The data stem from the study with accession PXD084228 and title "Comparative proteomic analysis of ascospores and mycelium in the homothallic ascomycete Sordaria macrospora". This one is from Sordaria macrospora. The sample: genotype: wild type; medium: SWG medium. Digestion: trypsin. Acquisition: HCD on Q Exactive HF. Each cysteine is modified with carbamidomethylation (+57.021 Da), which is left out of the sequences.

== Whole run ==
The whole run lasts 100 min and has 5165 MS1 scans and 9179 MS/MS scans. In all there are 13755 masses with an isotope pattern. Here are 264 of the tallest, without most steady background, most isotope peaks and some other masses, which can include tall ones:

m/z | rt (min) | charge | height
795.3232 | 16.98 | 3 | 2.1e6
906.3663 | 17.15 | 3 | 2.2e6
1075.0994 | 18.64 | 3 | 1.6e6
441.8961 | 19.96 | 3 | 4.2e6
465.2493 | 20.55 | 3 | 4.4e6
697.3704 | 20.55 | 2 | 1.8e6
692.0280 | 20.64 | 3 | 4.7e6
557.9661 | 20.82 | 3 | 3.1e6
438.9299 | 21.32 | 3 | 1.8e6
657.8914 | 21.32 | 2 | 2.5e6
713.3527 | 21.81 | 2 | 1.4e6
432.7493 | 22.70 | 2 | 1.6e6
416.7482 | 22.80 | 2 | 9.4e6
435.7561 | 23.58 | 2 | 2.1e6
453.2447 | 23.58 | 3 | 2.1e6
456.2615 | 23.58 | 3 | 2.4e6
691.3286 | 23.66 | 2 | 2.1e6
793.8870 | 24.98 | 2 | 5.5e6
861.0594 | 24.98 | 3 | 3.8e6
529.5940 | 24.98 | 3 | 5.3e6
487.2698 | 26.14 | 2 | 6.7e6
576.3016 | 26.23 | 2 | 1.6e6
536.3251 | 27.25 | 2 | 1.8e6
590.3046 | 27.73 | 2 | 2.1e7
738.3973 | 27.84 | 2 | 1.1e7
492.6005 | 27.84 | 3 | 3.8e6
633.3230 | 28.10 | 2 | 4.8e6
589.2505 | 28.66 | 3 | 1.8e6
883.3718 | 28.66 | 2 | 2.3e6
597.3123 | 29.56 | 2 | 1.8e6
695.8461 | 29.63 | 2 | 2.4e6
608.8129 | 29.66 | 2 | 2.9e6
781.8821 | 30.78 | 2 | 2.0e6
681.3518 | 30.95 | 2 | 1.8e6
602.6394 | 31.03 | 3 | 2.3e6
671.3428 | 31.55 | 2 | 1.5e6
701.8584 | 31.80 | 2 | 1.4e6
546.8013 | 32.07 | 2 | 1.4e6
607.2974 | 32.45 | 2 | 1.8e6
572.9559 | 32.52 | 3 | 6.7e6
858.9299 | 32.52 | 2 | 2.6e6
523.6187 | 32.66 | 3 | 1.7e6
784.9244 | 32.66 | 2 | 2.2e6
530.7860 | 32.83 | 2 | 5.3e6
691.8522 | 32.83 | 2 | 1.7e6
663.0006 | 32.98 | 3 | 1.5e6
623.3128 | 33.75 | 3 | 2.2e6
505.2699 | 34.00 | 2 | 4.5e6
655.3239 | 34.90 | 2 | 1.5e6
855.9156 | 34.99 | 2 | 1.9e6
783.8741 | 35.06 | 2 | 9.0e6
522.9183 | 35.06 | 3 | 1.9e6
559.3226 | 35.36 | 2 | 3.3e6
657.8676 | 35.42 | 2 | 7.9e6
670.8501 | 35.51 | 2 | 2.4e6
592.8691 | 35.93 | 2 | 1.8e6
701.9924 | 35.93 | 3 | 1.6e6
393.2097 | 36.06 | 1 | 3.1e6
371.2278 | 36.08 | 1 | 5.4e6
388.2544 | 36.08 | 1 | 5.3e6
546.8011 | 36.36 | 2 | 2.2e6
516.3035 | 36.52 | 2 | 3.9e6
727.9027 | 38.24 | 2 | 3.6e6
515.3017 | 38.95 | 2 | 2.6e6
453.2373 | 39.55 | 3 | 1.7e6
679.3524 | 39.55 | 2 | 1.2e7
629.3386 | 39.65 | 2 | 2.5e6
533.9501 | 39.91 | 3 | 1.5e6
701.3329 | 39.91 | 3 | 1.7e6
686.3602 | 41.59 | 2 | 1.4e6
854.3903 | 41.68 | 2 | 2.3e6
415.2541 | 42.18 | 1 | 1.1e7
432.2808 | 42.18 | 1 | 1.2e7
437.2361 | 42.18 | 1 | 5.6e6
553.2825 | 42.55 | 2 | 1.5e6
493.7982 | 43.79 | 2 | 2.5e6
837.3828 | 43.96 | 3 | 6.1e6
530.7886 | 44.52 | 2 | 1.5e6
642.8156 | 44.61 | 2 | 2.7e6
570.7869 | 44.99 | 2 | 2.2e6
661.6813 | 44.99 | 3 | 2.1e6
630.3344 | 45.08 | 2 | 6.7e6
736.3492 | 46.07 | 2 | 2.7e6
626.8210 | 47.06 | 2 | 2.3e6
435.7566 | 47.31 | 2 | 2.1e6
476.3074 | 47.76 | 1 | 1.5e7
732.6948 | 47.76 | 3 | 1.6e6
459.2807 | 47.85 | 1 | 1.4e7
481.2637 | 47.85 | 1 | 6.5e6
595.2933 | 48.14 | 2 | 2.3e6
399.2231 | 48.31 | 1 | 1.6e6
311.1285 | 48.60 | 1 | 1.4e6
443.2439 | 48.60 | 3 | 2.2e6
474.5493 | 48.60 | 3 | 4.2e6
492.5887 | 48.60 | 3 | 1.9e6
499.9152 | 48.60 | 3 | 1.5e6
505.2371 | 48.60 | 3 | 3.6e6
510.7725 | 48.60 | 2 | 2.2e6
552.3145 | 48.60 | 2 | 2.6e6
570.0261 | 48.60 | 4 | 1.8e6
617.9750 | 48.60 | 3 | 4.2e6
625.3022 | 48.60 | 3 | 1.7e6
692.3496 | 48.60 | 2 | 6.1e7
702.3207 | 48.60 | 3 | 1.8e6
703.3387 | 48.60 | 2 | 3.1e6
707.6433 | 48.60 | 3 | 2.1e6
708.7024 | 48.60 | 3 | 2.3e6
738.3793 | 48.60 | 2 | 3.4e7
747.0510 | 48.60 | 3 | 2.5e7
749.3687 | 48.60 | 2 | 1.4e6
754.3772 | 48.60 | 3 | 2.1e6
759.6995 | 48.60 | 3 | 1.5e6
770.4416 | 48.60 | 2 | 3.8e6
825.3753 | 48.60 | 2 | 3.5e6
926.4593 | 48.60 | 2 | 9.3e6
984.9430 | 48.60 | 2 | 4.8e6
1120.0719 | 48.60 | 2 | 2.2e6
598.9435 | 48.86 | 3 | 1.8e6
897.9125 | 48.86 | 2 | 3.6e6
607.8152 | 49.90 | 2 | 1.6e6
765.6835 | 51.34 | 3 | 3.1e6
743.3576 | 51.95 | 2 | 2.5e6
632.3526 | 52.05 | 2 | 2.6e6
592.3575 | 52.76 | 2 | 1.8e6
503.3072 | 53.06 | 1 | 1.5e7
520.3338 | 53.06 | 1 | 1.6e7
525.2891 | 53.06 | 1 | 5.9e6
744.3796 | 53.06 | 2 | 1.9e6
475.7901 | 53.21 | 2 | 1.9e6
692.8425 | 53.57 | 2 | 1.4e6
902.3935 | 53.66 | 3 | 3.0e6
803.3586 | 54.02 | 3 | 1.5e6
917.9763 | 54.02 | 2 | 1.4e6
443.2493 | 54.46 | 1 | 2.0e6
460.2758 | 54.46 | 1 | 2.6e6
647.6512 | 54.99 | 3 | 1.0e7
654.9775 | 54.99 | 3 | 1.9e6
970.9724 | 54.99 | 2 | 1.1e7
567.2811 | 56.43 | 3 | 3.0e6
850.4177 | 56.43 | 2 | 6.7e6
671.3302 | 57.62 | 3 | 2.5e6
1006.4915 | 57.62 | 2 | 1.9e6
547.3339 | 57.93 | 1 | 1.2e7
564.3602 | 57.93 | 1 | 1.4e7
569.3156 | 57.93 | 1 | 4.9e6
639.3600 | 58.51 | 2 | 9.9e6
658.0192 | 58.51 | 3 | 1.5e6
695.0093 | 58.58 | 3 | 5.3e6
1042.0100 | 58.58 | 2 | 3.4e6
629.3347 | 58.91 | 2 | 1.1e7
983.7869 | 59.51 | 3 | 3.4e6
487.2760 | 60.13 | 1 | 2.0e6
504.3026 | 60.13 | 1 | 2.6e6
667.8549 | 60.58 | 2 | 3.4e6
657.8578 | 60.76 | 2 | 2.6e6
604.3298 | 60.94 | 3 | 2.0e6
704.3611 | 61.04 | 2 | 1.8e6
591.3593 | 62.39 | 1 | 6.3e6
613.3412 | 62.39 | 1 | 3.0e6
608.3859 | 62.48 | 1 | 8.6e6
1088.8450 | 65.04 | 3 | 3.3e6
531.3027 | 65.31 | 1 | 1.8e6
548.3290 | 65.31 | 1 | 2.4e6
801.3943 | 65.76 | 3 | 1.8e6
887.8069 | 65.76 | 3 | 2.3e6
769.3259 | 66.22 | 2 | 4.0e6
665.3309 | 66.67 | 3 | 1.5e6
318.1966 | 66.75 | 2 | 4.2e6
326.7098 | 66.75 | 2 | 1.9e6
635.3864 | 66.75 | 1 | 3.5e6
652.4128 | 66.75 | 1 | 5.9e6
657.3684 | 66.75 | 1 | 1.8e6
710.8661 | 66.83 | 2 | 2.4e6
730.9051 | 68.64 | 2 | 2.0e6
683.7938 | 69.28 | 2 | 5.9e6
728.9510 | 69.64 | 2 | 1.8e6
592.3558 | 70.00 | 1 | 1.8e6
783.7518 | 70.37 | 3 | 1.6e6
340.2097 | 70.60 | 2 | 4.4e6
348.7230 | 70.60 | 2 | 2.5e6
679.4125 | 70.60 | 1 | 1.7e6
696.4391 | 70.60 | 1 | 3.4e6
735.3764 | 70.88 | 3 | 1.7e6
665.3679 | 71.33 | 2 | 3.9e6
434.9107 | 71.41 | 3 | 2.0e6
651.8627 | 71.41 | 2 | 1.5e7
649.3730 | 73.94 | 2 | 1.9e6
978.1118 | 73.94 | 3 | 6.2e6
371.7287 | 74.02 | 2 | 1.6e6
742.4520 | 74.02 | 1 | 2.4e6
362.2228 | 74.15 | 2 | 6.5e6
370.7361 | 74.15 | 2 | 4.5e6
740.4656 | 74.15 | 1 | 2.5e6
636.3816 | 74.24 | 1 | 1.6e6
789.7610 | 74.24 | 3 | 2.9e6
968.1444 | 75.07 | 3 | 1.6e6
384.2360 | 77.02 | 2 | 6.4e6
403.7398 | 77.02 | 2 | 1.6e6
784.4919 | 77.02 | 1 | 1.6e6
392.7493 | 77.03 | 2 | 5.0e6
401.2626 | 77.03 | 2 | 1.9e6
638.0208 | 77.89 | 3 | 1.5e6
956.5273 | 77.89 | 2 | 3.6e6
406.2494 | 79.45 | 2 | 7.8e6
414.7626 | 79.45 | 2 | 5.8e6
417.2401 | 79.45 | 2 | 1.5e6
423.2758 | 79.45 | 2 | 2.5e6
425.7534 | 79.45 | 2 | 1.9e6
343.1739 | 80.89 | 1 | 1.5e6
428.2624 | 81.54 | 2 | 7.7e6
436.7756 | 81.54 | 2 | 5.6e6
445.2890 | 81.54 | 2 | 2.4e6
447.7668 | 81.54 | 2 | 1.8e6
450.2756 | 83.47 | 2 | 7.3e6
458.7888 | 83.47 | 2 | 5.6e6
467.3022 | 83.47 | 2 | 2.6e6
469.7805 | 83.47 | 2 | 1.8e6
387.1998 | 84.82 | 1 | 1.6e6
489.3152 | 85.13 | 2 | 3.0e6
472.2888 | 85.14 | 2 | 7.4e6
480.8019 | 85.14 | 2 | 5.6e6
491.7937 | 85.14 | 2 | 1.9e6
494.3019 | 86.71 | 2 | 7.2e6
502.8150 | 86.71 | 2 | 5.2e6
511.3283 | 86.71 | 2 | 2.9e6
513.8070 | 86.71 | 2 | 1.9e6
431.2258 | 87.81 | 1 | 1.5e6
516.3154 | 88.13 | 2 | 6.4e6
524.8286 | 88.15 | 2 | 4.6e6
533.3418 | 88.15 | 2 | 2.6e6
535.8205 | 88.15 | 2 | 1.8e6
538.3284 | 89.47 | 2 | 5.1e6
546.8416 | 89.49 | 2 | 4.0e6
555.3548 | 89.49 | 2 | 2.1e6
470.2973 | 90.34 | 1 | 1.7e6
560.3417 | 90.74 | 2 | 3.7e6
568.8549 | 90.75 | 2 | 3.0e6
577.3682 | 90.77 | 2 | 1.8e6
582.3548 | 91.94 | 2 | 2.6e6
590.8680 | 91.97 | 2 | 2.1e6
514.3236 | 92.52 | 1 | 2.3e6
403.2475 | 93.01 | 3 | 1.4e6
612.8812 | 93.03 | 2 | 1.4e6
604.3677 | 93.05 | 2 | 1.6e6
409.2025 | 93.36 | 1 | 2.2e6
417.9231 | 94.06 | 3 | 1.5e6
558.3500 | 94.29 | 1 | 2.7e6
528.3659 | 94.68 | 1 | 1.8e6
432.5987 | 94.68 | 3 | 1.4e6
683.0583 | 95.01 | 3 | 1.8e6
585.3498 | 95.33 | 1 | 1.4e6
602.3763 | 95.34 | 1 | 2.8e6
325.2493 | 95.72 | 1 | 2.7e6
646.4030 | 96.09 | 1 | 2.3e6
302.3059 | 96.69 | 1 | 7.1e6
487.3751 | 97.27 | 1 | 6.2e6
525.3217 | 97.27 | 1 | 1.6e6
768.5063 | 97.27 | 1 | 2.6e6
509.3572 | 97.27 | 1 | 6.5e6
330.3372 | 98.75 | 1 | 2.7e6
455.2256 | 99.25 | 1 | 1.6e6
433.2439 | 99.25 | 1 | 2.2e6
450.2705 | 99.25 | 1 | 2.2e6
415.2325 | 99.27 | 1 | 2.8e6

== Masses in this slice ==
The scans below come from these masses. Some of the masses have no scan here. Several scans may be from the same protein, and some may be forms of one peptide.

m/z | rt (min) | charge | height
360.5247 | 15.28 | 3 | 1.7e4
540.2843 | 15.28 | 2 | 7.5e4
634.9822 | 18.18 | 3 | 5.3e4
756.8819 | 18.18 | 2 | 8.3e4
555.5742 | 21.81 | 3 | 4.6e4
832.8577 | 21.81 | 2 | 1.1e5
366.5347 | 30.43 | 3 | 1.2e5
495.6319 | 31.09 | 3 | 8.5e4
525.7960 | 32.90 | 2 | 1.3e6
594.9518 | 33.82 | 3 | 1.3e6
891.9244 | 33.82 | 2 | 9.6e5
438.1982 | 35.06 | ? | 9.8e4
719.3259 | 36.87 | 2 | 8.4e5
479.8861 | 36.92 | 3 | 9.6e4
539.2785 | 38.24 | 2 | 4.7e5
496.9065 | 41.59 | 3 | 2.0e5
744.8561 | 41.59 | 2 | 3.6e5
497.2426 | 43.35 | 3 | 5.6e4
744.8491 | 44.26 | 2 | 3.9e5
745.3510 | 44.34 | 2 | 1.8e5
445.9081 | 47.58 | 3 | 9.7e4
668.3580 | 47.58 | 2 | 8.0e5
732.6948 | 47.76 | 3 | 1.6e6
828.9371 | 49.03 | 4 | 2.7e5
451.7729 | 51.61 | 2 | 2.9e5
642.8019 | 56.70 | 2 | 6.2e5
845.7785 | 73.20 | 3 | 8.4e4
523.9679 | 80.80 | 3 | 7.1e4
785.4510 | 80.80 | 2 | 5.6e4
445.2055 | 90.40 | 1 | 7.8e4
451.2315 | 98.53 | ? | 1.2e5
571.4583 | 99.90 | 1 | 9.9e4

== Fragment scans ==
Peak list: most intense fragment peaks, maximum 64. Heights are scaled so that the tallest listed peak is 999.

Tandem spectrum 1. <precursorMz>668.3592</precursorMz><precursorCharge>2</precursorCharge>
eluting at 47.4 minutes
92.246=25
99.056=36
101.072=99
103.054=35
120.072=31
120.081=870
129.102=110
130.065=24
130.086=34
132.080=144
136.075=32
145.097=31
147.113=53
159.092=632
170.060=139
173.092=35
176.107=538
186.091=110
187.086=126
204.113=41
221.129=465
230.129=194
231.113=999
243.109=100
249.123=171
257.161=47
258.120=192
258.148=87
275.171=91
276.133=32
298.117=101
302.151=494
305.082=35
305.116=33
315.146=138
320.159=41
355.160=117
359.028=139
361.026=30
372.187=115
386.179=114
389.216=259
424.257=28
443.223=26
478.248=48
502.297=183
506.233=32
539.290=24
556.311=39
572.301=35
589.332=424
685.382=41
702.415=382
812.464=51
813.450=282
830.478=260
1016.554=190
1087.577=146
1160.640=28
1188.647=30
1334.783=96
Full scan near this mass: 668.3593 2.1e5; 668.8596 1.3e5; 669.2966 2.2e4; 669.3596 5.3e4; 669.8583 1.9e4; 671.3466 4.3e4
Matched peaks:
147.113 → y_1
275.171 → y_2
389.216 → y_3
502.297 → y_4
589.332 → y_5
702.415 → y_6
830.478 → y_7
1016.554 → y_8
1087.577 → y_9
1188.647 → y_10
249.123 → b_2
320.159 → b_3
506.233 → b_4
129.102 → y_1-18
130.086 → y_1-17
257.161 → y_2-18
258.148 → y_2-17
372.187 → y_3-17
572.301 → y_5-17
685.382 → y_6-17
812.464 → y_7-18
813.450 → y_7-17
231.113 → b_2-18
302.151 → b_3-18
221.129 → a_2
478.248 → a_4
145.097 → int TA-28
173.092 → int TA
243.109 → int NQ
315.146 → int WQ
386.179 → int AWQ
443.223 → int SLNQ
101.072 → imm. Q
120.081 → imm. F
159.092 → imm. W
Peptide candidates:
- FTAWQLSLNQK (0.99)
From: FAD-binding PCMH-type domain-containing protein (SMACR_07193, A0A8S8ZNW0)

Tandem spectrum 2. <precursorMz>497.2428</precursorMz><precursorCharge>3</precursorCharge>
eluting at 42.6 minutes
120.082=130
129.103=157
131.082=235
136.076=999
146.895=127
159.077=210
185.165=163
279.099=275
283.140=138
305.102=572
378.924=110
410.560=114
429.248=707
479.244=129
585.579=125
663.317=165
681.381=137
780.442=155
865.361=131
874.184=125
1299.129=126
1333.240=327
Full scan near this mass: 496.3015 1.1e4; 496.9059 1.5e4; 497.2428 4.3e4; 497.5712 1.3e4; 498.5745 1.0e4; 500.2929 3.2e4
Matched peaks:
131.082 → y_2^2
429.248 → y_4
663.317 → y_6
159.077 → b_2
129.103 → y_1-18
279.099 → int YD
283.140 → int PAN
136.076 → imm. Y
Peptide candidates:
- SAYDYLLSM[Oxidation]PANK selected as M+1 (0.80)
From: FAD-binding PCMH-type domain-containing protein (SMACR_07193, A0A8S8ZNW0), if the peptide is right

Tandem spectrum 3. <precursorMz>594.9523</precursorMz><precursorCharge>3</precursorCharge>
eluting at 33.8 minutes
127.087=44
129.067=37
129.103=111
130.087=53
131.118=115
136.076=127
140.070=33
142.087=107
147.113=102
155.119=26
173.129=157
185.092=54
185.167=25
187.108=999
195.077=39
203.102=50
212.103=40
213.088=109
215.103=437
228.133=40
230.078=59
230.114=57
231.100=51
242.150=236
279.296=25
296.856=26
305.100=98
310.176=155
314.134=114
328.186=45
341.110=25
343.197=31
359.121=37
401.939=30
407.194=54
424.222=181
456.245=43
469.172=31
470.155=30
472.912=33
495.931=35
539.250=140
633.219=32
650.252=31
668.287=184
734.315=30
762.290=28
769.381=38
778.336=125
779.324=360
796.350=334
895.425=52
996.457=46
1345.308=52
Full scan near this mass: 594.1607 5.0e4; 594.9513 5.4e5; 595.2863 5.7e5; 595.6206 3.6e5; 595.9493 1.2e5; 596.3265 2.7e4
Matched peaks:
147.113 → y_1
310.176 → y_2
424.222 → y_3
539.250 → y_4
668.287 → y_5
796.350 → y_6
895.425 → y_7
996.457 → y_8
215.103 → b_2
328.186 → b_3
456.245 → b_4
129.103 → y_1-18
130.087 → y_1-17
407.194 → y_3-17
778.336 → y_6-18
779.324 → y_6-17
769.381 → b_7-18
187.108 → a_2
185.092 → int TT-18
203.102 → int TT
212.103 → int QT-18
213.088 → int TE-18
228.133 → int VQ
230.078 → int DN
230.114 → int QT
231.100 → int TE
242.150 → int LQ
341.110 → int EDN-18
343.197 → int LQT
359.121 → int EDN
136.076 → imm. Y
Peptide candidates:
- DVLQTTETVQEDNYK (0.99)
From: FAD-binding PCMH-type domain-containing protein (SMACR_07193, A0A8S8ZNW0)

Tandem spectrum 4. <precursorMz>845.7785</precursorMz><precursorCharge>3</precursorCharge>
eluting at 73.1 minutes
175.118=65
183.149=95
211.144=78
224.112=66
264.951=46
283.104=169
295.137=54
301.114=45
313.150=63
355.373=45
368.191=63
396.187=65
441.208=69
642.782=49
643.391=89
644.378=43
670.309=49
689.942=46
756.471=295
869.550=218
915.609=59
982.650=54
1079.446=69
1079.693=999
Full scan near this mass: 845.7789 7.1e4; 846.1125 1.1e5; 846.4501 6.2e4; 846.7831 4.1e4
Matched peaks:
175.118 → y_1
643.391 → y_5
756.471 → y_6
869.550 → y_7
982.650 → y_8
1079.693 → y_9
301.114 → b_3
670.309 → b_7
283.104 → b_3-18
396.187 → b_4-18
183.149 → int PL-28
211.144 → int PL
295.137 → int PSQ-18
313.150 → int PSQ
441.208 → int PSQQ
Peptide candidates:
- EGNLANADGSSPSQQPLLLNLLQR (0.90)
From: Glycerophosphodiester phosphodiesterase GDE1 (SMACR_02434, A0A8S8ZNP5)

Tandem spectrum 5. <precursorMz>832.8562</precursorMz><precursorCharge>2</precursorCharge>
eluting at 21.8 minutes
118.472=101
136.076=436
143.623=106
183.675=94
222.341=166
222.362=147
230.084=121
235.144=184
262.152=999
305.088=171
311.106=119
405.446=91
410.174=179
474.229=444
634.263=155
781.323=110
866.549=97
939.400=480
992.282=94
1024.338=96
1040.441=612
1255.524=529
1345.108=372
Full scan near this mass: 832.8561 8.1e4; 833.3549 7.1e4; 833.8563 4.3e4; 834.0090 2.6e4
Matched peaks:
262.152 → y_2
474.229 → y_4
634.263 → y_5
781.323 → y_6
939.400 → y_8
1040.441 → y_9
1255.524 → y_11
410.174 → b_3
235.144 → a_2
311.106 → int YM[Oxidation]
136.076 → imm. Y
Peptide candidates:
- VYM[Oxidation]SQTGTFCPDSR (0.99)
From: FAD-binding PCMH-type domain-containing protein (SMACR_07193, A0A8S8ZNW0)

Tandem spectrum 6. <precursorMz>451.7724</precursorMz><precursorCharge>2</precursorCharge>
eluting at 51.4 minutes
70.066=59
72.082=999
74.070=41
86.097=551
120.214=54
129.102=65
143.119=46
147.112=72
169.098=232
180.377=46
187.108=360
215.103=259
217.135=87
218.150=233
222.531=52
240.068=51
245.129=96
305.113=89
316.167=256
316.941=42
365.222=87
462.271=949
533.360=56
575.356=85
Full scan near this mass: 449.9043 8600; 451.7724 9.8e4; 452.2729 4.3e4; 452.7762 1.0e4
Matched peaks:
147.112 → y_1
218.150 → y_2
365.222 → y_3
462.271 → y_4
575.356 → y_5
215.103 → b_2
129.102 → y_1-18
187.108 → a_2
217.135 → int PF-28
245.129 → int PF
316.167 → int PFA
70.066 → imm. P
72.082 → imm. V
86.097 → imm. L/I
Peptide candidates:
- VDLLPFAK (0.99)
From: Glycerophosphodiester phosphodiesterase GDE1 (SMACR_02434, A0A8S8ZNP5)

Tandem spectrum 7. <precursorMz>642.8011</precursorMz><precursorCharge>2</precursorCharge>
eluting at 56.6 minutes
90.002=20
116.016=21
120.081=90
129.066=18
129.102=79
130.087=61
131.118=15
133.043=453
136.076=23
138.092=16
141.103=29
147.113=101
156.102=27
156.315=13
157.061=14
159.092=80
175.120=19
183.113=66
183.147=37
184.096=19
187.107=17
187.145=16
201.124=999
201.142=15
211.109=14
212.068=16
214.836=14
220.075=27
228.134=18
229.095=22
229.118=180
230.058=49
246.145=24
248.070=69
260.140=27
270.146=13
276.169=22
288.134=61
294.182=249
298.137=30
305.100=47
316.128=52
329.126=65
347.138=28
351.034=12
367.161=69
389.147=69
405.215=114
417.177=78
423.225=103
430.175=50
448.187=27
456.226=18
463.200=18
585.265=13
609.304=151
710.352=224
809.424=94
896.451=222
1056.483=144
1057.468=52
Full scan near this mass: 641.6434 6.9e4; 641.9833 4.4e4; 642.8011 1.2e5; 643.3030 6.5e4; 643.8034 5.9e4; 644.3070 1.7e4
Matched peaks:
147.113 → y_1
294.182 → y_2
423.225 → y_3
609.304 → y_4
710.352 → y_5
809.424 → y_6
405.215 → y_6^2
896.451 → y_7
1056.483 → y_8
229.118 → b_2
389.147 → b_3
129.102 → y_1-18
130.087 → y_1-17
276.169 → y_2-18
211.109 → b_2-18
201.124 → a_2
187.107 → int SV
220.075 → int CS-28
230.058 → int CS-18
248.070 → int CS
260.140 → int TW-28
288.134 → int TW
316.128 → int WE
329.126 → int CSV-18
347.138 → int CSV
417.177 → int TWE
448.187 → int CSVT
463.200 → int WEF
120.081 → imm. F
133.043 → imm. C(cam)
159.092 → imm. W
Peptide candidates:
- DLCSVTWEFK (0.99)
From: FAD-binding PCMH-type domain-containing protein (SMACR_07193, A0A8S8ZNW0)

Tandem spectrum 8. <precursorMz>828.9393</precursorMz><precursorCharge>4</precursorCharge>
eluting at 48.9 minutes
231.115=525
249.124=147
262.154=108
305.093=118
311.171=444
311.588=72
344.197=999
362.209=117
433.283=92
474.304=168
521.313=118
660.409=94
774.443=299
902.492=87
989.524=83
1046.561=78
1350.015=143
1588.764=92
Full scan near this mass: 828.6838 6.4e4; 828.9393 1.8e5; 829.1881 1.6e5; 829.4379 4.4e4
Matched peaks:
262.154 → y_2
474.304 → y_4
660.409 → y_6
774.443 → y_7
902.492 → y_8
989.524 → y_9
1046.561 → y_10
1588.764 → y_16
249.124 → b_2
362.209 → b_3
231.115 → b_2-18
344.197 → b_3-18
311.171 → int PVN
Peptide candidates:
- FTLVPVNPLPAAQHHTPSDAATGSQNSVLVSR selected as M+1 (0.85)
From: FAD-binding PCMH-type domain-containing protein (SMACR_07193, A0A8S8ZNW0)

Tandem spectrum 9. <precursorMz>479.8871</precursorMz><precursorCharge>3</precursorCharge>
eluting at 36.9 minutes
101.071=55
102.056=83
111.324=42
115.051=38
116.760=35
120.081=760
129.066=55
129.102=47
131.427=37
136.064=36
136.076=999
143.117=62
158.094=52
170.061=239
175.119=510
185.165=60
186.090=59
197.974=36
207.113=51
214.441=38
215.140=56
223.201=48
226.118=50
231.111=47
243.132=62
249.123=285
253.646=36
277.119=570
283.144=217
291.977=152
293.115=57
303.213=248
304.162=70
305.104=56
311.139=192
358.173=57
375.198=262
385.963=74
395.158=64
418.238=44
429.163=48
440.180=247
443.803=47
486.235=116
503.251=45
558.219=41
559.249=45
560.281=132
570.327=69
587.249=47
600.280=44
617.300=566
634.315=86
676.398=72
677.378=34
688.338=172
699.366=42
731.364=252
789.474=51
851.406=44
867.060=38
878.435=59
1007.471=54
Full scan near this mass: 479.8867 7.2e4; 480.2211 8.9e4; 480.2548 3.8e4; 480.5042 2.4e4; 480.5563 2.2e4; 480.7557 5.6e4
Matched peaks:
175.119 → y_1
304.162 → y_2
375.198 → y_3
503.251 → y_4
560.281 → y_5
617.300 → y_6
688.338 → y_7
851.406 → y_8
277.119 → b_2
440.180 → b_3
587.249 → b_4
158.094 → y_1-17
358.173 → y_3-17
486.235 → y_4-17
600.280 → y_6-17
249.123 → a_2
115.051 → int GG
129.066 → int AG
283.144 → int YF-28
293.115 → int EY
311.139 → int YF
101.071 → imm. Q
102.056 → imm. E
120.081 → imm. F
136.076 → imm. Y
Peptide candidates:
- FEYFYAGGQAER (0.99)
From: FAD-binding PCMH-type domain-containing protein (SMACR_07193, A0A8S8ZNW0)
Probably co-isolated: NKIDVEVIEFPTDDKR, 4+, precursor 480.26. Ions: y_2 303.213, y_3 418.238, b_5 570.327, y_5 634.315, b_6 699.366, y_6 731.364, y_7 878.435

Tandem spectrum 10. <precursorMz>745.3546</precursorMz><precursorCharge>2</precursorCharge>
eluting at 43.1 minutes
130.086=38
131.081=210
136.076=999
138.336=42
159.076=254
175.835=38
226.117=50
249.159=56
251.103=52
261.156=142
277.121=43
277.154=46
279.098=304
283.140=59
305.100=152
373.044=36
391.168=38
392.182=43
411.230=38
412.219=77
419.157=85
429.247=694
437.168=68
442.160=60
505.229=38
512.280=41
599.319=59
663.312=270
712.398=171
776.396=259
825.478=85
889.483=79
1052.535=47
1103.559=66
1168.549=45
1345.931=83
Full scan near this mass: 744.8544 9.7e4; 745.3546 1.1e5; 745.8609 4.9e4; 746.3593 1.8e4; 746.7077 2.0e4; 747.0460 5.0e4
Matched peaks:
261.156 → y_2
429.247 → y_4
663.312 → y_6
776.396 → y_7
889.483 → y_8
1052.535 → y_9
159.076 → b_2
437.168 → b_4
130.086 → y_1-17
412.219 → y_4-17
512.280 → y_5-64
599.319 → y_6-64
712.398 → y_7-64
825.478 → y_8-64
419.157 → b_4-18
131.081 → a_2
249.159 → int YL-28
251.103 → int YD-28
277.154 → int YL
279.098 → int YD
283.140 → int PAN
392.182 → int DYL
442.160 → int YDY
136.076 → imm. Y
Peptide candidates:
- SAYDYLLSM[Oxidation]PANK selected as M+1 (0.99)
From: FAD-binding PCMH-type domain-containing protein (SMACR_07193, A0A8S8ZNW0)

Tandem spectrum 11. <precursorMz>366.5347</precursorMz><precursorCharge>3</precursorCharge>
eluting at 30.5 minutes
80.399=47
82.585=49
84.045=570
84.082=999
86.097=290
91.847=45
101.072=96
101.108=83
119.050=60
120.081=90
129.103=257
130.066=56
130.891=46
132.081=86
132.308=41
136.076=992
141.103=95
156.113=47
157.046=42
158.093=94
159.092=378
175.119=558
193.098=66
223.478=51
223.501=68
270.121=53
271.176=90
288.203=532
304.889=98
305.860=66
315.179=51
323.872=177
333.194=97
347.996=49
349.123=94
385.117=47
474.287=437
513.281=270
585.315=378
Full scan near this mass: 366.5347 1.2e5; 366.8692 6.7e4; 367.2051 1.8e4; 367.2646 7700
Matched peaks:
175.119 → y_1
288.203 → y_2
474.287 → y_3
333.194 → b_3
158.093 → y_1-17
271.176 → y_2-17
585.315 → y_4-17
315.179 → b_3-18
101.108 → a_1
84.045 → imm. Q-17
84.082 → imm. K-17
86.097 → imm. L/I
101.072 → imm. Q
120.081 → imm. F
136.076 → imm. Y
159.092 → imm. W
Peptide candidates:
- KFGYQWLR (0.75)
From: FAD-binding PCMH-type domain-containing protein (SMACR_07193, A0A8S8ZNW0), if the peptide is right

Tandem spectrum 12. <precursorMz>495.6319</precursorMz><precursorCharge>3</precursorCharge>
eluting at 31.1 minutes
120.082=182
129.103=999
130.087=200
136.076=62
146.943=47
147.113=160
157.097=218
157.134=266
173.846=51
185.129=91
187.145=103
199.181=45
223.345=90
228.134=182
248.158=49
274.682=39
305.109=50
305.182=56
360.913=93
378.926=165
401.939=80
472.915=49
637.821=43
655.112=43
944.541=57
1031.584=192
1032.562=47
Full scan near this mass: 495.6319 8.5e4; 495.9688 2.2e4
Matched peaks:
147.113 → y_1
248.158 → y_2
305.182 → y_3
1031.584 → y_10
157.097 → b_2
228.134 → b_3
130.087 → y_1-17
129.103 → a_2
157.134 → int AL-28
185.129 → int AL
Peptide candidates:
- GVALLSSVRPTVGTK (0.99)
From: Glycerophosphodiester phosphodiesterase GDE1 (SMACR_02434, A0A8S8ZNP5)

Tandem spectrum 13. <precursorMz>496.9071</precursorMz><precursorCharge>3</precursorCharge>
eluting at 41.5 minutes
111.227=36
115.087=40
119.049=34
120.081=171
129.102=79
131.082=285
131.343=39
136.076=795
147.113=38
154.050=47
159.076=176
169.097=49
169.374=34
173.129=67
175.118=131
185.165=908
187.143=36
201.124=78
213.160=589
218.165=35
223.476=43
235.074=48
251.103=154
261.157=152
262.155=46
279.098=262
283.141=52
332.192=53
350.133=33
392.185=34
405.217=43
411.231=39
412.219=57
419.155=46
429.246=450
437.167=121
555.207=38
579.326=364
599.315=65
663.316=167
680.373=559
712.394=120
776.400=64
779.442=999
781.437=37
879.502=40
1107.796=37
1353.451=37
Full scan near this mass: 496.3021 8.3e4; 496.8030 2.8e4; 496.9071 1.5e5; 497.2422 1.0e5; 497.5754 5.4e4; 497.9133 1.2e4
Matched peaks:
147.113 → y_1
261.157 → y_2
131.082 → y_2^2
332.192 → y_3
429.246 → y_4
663.316 → y_6
776.400 → y_7
159.076 → b_2
437.167 → b_4
129.102 → y_1-18
412.219 → y_4-17
599.315 → y_6-64
419.155 → b_4-18
283.141 → int PAN
350.133 → int AYD
392.185 → int DYL
136.076 → imm. Y
Peptide candidates:
- SAYDYLLSM[Oxidation]PANK (0.99)
From: FAD-binding PCMH-type domain-containing protein (SMACR_07193, A0A8S8ZNW0)

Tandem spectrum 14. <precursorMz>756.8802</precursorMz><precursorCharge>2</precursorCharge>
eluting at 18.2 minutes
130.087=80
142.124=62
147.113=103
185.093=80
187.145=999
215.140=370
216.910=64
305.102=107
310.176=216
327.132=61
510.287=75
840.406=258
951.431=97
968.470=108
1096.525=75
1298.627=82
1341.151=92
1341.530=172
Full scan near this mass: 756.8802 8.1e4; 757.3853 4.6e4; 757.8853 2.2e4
Matched peaks:
147.113 → y_1
310.176 → y_2
510.287 → y_4
840.406 → y_7
968.470 → y_8
1096.525 → y_9
1298.627 → y_11
215.140 → b_2
130.087 → y_1-17
951.431 → y_8-17
187.145 → a_2
Peptide candidates:
- TLTTQQSQDTVYK (0.99)
From: FAD-binding PCMH-type domain-containing protein (SMACR_07193, A0A8S8ZNW0)

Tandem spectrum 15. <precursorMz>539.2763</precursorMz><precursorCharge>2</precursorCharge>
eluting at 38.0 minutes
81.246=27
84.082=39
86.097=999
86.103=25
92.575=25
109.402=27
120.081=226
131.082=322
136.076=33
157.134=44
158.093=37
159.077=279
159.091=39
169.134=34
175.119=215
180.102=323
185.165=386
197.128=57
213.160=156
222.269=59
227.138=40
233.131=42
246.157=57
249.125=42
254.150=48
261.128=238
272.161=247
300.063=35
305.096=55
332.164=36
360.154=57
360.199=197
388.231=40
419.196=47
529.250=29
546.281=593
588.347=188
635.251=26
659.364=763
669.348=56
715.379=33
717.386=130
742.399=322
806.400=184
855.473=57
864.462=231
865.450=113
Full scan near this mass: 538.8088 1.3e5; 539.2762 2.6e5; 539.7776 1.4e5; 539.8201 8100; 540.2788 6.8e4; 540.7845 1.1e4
Matched peaks:
175.119 → y_1
246.157 → y_2
360.199 → y_3
546.281 → y_4
659.364 → y_5
806.400 → y_6
159.077 → b_2
272.161 → b_3
419.196 → b_4
158.093 → y_1-17
529.250 → y_4-17
742.399 → y_6-64
254.150 → b_3-18
131.082 → a_2
233.131 → int LM[Oxidation]-28
261.128 → int LM[Oxidation]
332.164 → int ALM[Oxidation]
86.097 → imm. L/I
159.091 → imm. W
Peptide candidates:
- SALM[Oxidation]LWNAR (0.90)
From: FAD-binding PCMH-type domain-containing protein (SMACR_07193, A0A8S8ZNW0)
Probably co-isolated: VLFETVVNR, 2+, precursor 538.81. Ions: b_2 213.160, y_3 388.231, y_5 588.347, y_6 717.386, y_7 864.462

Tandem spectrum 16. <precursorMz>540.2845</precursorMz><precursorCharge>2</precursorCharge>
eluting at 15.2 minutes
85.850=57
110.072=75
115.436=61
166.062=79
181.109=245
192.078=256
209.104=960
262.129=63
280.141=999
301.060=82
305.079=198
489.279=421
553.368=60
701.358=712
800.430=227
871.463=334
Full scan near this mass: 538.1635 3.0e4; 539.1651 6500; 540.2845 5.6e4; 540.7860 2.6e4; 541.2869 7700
Matched peaks:
489.279 → y_5
701.358 → y_7
800.430 → y_8
871.463 → y_9
209.104 → b_2
280.141 → b_3
262.129 → b_3-18
181.109 → a_2
110.072 → imm. H
Peptide candidates:
- AHAVPDGGLSR (0.90)
From: FAD-binding PCMH-type domain-containing protein (SMACR_07193, A0A8S8ZNW0)

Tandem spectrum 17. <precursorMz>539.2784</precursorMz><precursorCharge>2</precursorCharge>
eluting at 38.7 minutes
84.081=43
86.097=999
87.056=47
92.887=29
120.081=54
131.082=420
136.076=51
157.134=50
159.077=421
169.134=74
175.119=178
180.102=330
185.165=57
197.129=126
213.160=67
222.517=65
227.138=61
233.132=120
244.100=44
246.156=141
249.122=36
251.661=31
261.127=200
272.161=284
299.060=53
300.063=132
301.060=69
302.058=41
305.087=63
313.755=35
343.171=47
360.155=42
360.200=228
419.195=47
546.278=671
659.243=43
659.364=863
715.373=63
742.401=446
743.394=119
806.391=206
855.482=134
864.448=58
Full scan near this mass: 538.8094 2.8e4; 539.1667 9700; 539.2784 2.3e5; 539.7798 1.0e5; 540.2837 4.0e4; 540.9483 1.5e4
Same precursor as scan 15. The peaks in common include that scan's b_3, b_4, y_1, y_2, y_3, y_4, y_5 and y_6.
Matched peaks:
175.119 → y_1
246.156 → y_2
360.200 → y_3
546.278 → y_4
659.364 → y_5
806.391 → y_6
159.077 → b_2
272.161 → b_3
419.195 → b_4
343.171 → y_3-17
742.401 → y_6-64
855.482 → y_7-64
131.082 → a_2
233.132 → int LM[Oxidation]-28
261.127 → int LM[Oxidation]
86.097 → imm. L/I
87.056 → imm. N
Peptide candidates:
- SALM[Oxidation]LWNAR (0.99)
From: FAD-binding PCMH-type domain-containing protein (SMACR_07193, A0A8S8ZNW0)

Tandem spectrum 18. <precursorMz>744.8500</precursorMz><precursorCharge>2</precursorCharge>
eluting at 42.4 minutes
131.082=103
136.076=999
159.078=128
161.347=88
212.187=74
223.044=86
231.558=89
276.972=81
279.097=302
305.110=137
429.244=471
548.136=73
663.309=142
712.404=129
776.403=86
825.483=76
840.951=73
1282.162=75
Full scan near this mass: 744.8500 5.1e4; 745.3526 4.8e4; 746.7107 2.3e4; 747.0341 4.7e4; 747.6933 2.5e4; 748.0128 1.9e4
Same neutral mass as scan 13, at another charge. The peaks in common include that scan's b_2, y_4, y_6 and y_7.
Matched peaks:
429.244 → y_4
663.309 → y_6
776.403 → y_7
159.078 → b_2
825.483 → y_8-64
131.082 → a_2
279.097 → int YD
136.076 → imm. Y
Peptide candidates:
- SAYDYLLSM[Oxidation]PANK (0.90)
From: FAD-binding PCMH-type domain-containing protein (SMACR_07193, A0A8S8ZNW0)

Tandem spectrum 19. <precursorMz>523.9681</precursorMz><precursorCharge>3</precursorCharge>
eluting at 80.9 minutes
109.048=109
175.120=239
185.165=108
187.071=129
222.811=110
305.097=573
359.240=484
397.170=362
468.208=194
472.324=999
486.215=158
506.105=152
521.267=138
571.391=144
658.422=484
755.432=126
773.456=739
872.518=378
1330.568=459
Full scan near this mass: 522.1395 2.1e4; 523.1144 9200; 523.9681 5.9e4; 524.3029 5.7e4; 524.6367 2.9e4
Matched peaks:
175.120 → y_1
359.240 → y_3
472.324 → y_4
571.391 → y_5
658.422 → y_6
773.456 → y_7
872.518 → y_8
187.071 → b_2
486.215 → b_5
755.432 → y_7-18
397.170 → b_4-18
468.208 → b_5-18
Peptide candidates:
- EGIDAVIVDSVLAIR (0.99)
From: Glycerophosphodiester phosphodiesterase GDE1 (SMACR_02434, A0A8S8ZNP5)

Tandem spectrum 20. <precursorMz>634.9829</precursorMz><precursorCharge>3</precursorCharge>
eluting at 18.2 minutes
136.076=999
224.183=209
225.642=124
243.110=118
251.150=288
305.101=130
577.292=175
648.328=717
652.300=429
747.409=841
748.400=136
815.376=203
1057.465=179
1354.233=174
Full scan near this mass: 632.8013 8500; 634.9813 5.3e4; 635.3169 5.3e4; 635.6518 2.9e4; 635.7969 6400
Matched peaks:
577.292 → y_5
648.328 → y_6
747.409 → y_7
251.150 → b_2
652.300 → b_6
815.376 → b_7
1057.465 → b_9
243.110 → int NQ
136.076 → imm. Y
Peptide candidates:
- LHGTNEYNQVVANQSTK (0.90)
From: Transcription factor BYE1 (SMACR_06968, A0A8S8ZGK4)

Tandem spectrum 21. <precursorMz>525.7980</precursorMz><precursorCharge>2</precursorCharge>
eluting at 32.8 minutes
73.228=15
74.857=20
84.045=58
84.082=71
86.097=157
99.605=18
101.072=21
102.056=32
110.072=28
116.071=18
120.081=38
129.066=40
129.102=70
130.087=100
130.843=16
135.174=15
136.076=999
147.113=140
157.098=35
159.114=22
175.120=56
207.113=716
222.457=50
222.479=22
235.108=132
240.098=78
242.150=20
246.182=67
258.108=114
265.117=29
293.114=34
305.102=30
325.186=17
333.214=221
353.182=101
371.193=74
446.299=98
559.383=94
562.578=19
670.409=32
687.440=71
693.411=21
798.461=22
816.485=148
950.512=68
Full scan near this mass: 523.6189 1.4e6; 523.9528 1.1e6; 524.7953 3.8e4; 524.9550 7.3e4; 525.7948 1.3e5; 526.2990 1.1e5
Matched peaks:
147.113 → y_1
246.182 → y_2
333.214 → y_3
446.299 → y_4
559.383 → y_5
687.440 → y_6
816.485 → y_7
235.108 → b_2
129.102 → y_1-18
130.087 → y_1-17
670.409 → y_6-17
207.113 → a_2
240.098 → int EQ-18
242.150 → int QL
258.108 → int EQ
265.117 → int YE-28
293.114 → int YE
353.182 → int EQL-18
371.193 → int EQL
84.045 → imm. E-18
84.082 → imm. K-17
86.097 → imm. L/I
101.072 → imm. Q
102.056 → imm. E
136.076 → imm. Y
Peptide candidates:
- AYEQLLSVK (0.99)
From: FAD-binding PCMH-type domain-containing protein (SMACR_07193, A0A8S8ZNW0)

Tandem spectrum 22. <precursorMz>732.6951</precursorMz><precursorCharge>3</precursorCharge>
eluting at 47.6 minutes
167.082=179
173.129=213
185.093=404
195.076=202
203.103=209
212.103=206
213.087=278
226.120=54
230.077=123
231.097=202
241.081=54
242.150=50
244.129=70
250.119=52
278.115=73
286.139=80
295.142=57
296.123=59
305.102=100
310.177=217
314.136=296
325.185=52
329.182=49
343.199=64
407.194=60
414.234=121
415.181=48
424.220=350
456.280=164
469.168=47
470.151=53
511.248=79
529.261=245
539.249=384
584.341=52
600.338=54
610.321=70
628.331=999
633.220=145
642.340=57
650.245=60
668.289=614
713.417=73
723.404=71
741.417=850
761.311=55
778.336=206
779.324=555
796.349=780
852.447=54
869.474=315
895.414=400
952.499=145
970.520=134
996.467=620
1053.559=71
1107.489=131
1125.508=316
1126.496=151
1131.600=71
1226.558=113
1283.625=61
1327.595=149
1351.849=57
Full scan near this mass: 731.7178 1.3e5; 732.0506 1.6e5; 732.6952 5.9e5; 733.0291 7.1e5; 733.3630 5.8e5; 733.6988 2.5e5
Against scan 3, the neutral mass is about 413.23 Da heavier. The peaks in common include that scan's y_2, y_3, y_4, y_5, y_6, y_7 and y_8. Shifted by that mass: that scan's b_2 to 628.331 (b_6 here), b_3 to 741.417 (b_7 here), b_4 to 869.474 (b_8 here).
Matched peaks:
310.177 → y_2
424.220 → y_3
539.249 → y_4
668.289 → y_5
796.349 → y_6
895.414 → y_7
996.467 → y_8
1125.508 → y_9
1226.558 → y_10
1327.595 → y_11
286.139 → b_3
414.234 → b_4
529.261 → b_5
628.331 → b_6
741.417 → b_7
869.474 → b_8
970.520 → b_9
407.194 → y_3-17
778.336 → y_6-18
779.324 → y_6-17
1107.489 → y_9-18
511.248 → b_5-18
610.321 → b_6-18
723.404 → b_7-18
852.447 → b_8-17
952.499 → b_9-18
1053.559 → b_10-18
600.338 → a_6
713.417 → a_7
185.093 → int TT-18
203.103 → int TT
213.087 → int TE-18
230.077 → int DN
231.097 → int TE
242.150 → int LQ
244.129 → int KD
250.119 → int NY-28
278.115 → int NY
329.182 → int TVQ
343.199 → int KDV
456.280 → int LKDV
Peptide candidates:
- DGLKDVLQTTETVQEDNYK (0.99)
From: FAD-binding PCMH-type domain-containing protein (SMACR_07193, A0A8S8ZNW0)

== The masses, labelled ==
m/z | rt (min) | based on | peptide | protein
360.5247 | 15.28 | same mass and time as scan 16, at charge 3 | AHAVPDGGLSR | FAD-binding PCMH-type domain-containing protein (A0A8S8ZNW0)
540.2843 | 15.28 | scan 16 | AHAVPDGGLSR | FAD-binding PCMH-type domain-containing protein (A0A8S8ZNW0)
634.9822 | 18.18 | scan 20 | LHGTNEYNQVVANQSTK | Transcription factor BYE1 (A0A8S8ZGK4)
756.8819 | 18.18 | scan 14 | TLTTQQSQDTVYK | FAD-binding PCMH-type domain-containing protein (A0A8S8ZNW0)
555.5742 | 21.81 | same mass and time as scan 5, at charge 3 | VYM[Oxidation]SQTGTFCPDSR | FAD-binding PCMH-type domain-containing protein (A0A8S8ZNW0)
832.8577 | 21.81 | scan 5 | VYM[Oxidation]SQTGTFCPDSR | FAD-binding PCMH-type domain-containing protein (A0A8S8ZNW0)
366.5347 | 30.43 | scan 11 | KFGYQWLR (uncertain) | FAD-binding PCMH-type domain-containing protein (A0A8S8ZNW0), if the peptide is right
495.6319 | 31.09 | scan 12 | GVALLSSVRPTVGTK | Glycerophosphodiester phosphodiesterase GDE1 (A0A8S8ZNP5)
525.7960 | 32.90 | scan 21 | AYEQLLSVK | FAD-binding PCMH-type domain-containing protein (A0A8S8ZNW0)
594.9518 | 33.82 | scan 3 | DVLQTTETVQEDNYK | FAD-binding PCMH-type domain-containing protein (A0A8S8ZNW0)
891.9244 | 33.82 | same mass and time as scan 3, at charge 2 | DVLQTTETVQEDNYK | FAD-binding PCMH-type domain-containing protein (A0A8S8ZNW0)
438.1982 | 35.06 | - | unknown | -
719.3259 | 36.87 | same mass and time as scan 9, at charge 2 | FEYFYAGGQAER | FAD-binding PCMH-type domain-containing protein (A0A8S8ZNW0)
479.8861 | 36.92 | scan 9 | FEYFYAGGQAER | FAD-binding PCMH-type domain-containing protein (A0A8S8ZNW0)
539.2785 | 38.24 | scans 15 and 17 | SALM[Oxidation]LWNAR | FAD-binding PCMH-type domain-containing protein (A0A8S8ZNW0)
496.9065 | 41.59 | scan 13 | SAYDYLLSM[Oxidation]PANK | FAD-binding PCMH-type domain-containing protein (A0A8S8ZNW0)
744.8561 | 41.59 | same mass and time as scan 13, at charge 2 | SAYDYLLSM[Oxidation]PANK | FAD-binding PCMH-type domain-containing protein (A0A8S8ZNW0)
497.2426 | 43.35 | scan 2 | SAYDYLLSM[Oxidation]PANK selected as M+1 (uncertain) | FAD-binding PCMH-type domain-containing protein (A0A8S8ZNW0), if the peptide is right
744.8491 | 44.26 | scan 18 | SAYDYLLSM[Oxidation]PANK | FAD-binding PCMH-type domain-containing protein (A0A8S8ZNW0)
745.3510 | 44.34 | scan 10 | SAYDYLLSM[Oxidation]PANK selected as M+1 | FAD-binding PCMH-type domain-containing protein (A0A8S8ZNW0)
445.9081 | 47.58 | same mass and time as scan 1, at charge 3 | FTAWQLSLNQK | FAD-binding PCMH-type domain-containing protein (A0A8S8ZNW0)
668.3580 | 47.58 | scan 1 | FTAWQLSLNQK | FAD-binding PCMH-type domain-containing protein (A0A8S8ZNW0)
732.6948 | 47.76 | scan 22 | DGLKDVLQTTETVQEDNYK | FAD-binding PCMH-type domain-containing protein (A0A8S8ZNW0)
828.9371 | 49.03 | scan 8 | FTLVPVNPLPAAQHHTPSDAATGSQNSVLVSR selected as M+1 | FAD-binding PCMH-type domain-containing protein (A0A8S8ZNW0)
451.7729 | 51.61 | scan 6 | VDLLPFAK | Glycerophosphodiester phosphodiesterase GDE1 (A0A8S8ZNP5)
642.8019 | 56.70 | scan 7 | DLCSVTWEFK | FAD-binding PCMH-type domain-containing protein (A0A8S8ZNW0)
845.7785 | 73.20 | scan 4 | EGNLANADGSSPSQQPLLLNLLQR | Glycerophosphodiester phosphodiesterase GDE1 (A0A8S8ZNP5)
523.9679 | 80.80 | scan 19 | EGIDAVIVDSVLAIR | Glycerophosphodiester phosphodiesterase GDE1 (A0A8S8ZNP5)
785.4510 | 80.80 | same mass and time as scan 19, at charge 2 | EGIDAVIVDSVLAIR | Glycerophosphodiester phosphodiesterase GDE1 (A0A8S8ZNP5)
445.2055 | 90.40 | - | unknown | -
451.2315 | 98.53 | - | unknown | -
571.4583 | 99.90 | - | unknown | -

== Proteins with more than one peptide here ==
- Scans 1, 3, 5, 7, 8, 9, 10, 13, 14, 15, 16, 17, 18, 21 and 22: 12 peptides of FAD-binding PCMH-type domain-containing protein (SMACR_07193, A0A8S8ZNW0). These scans cover residues 344-368, 382-392, 411-432, 439-502, 568-589 and 615-623 of its 658 residues. Scans 2 and 11 may belong here too.
- Scans 4, 6, 12 and 19: 4 peptides of Glycerophosphodiester phosphodiesterase GDE1 (SMACR_02434, A0A8S8ZNP5). These scans cover residues 149-156, 229-252, 747-761 and 1131-1145 of its 1225 residues.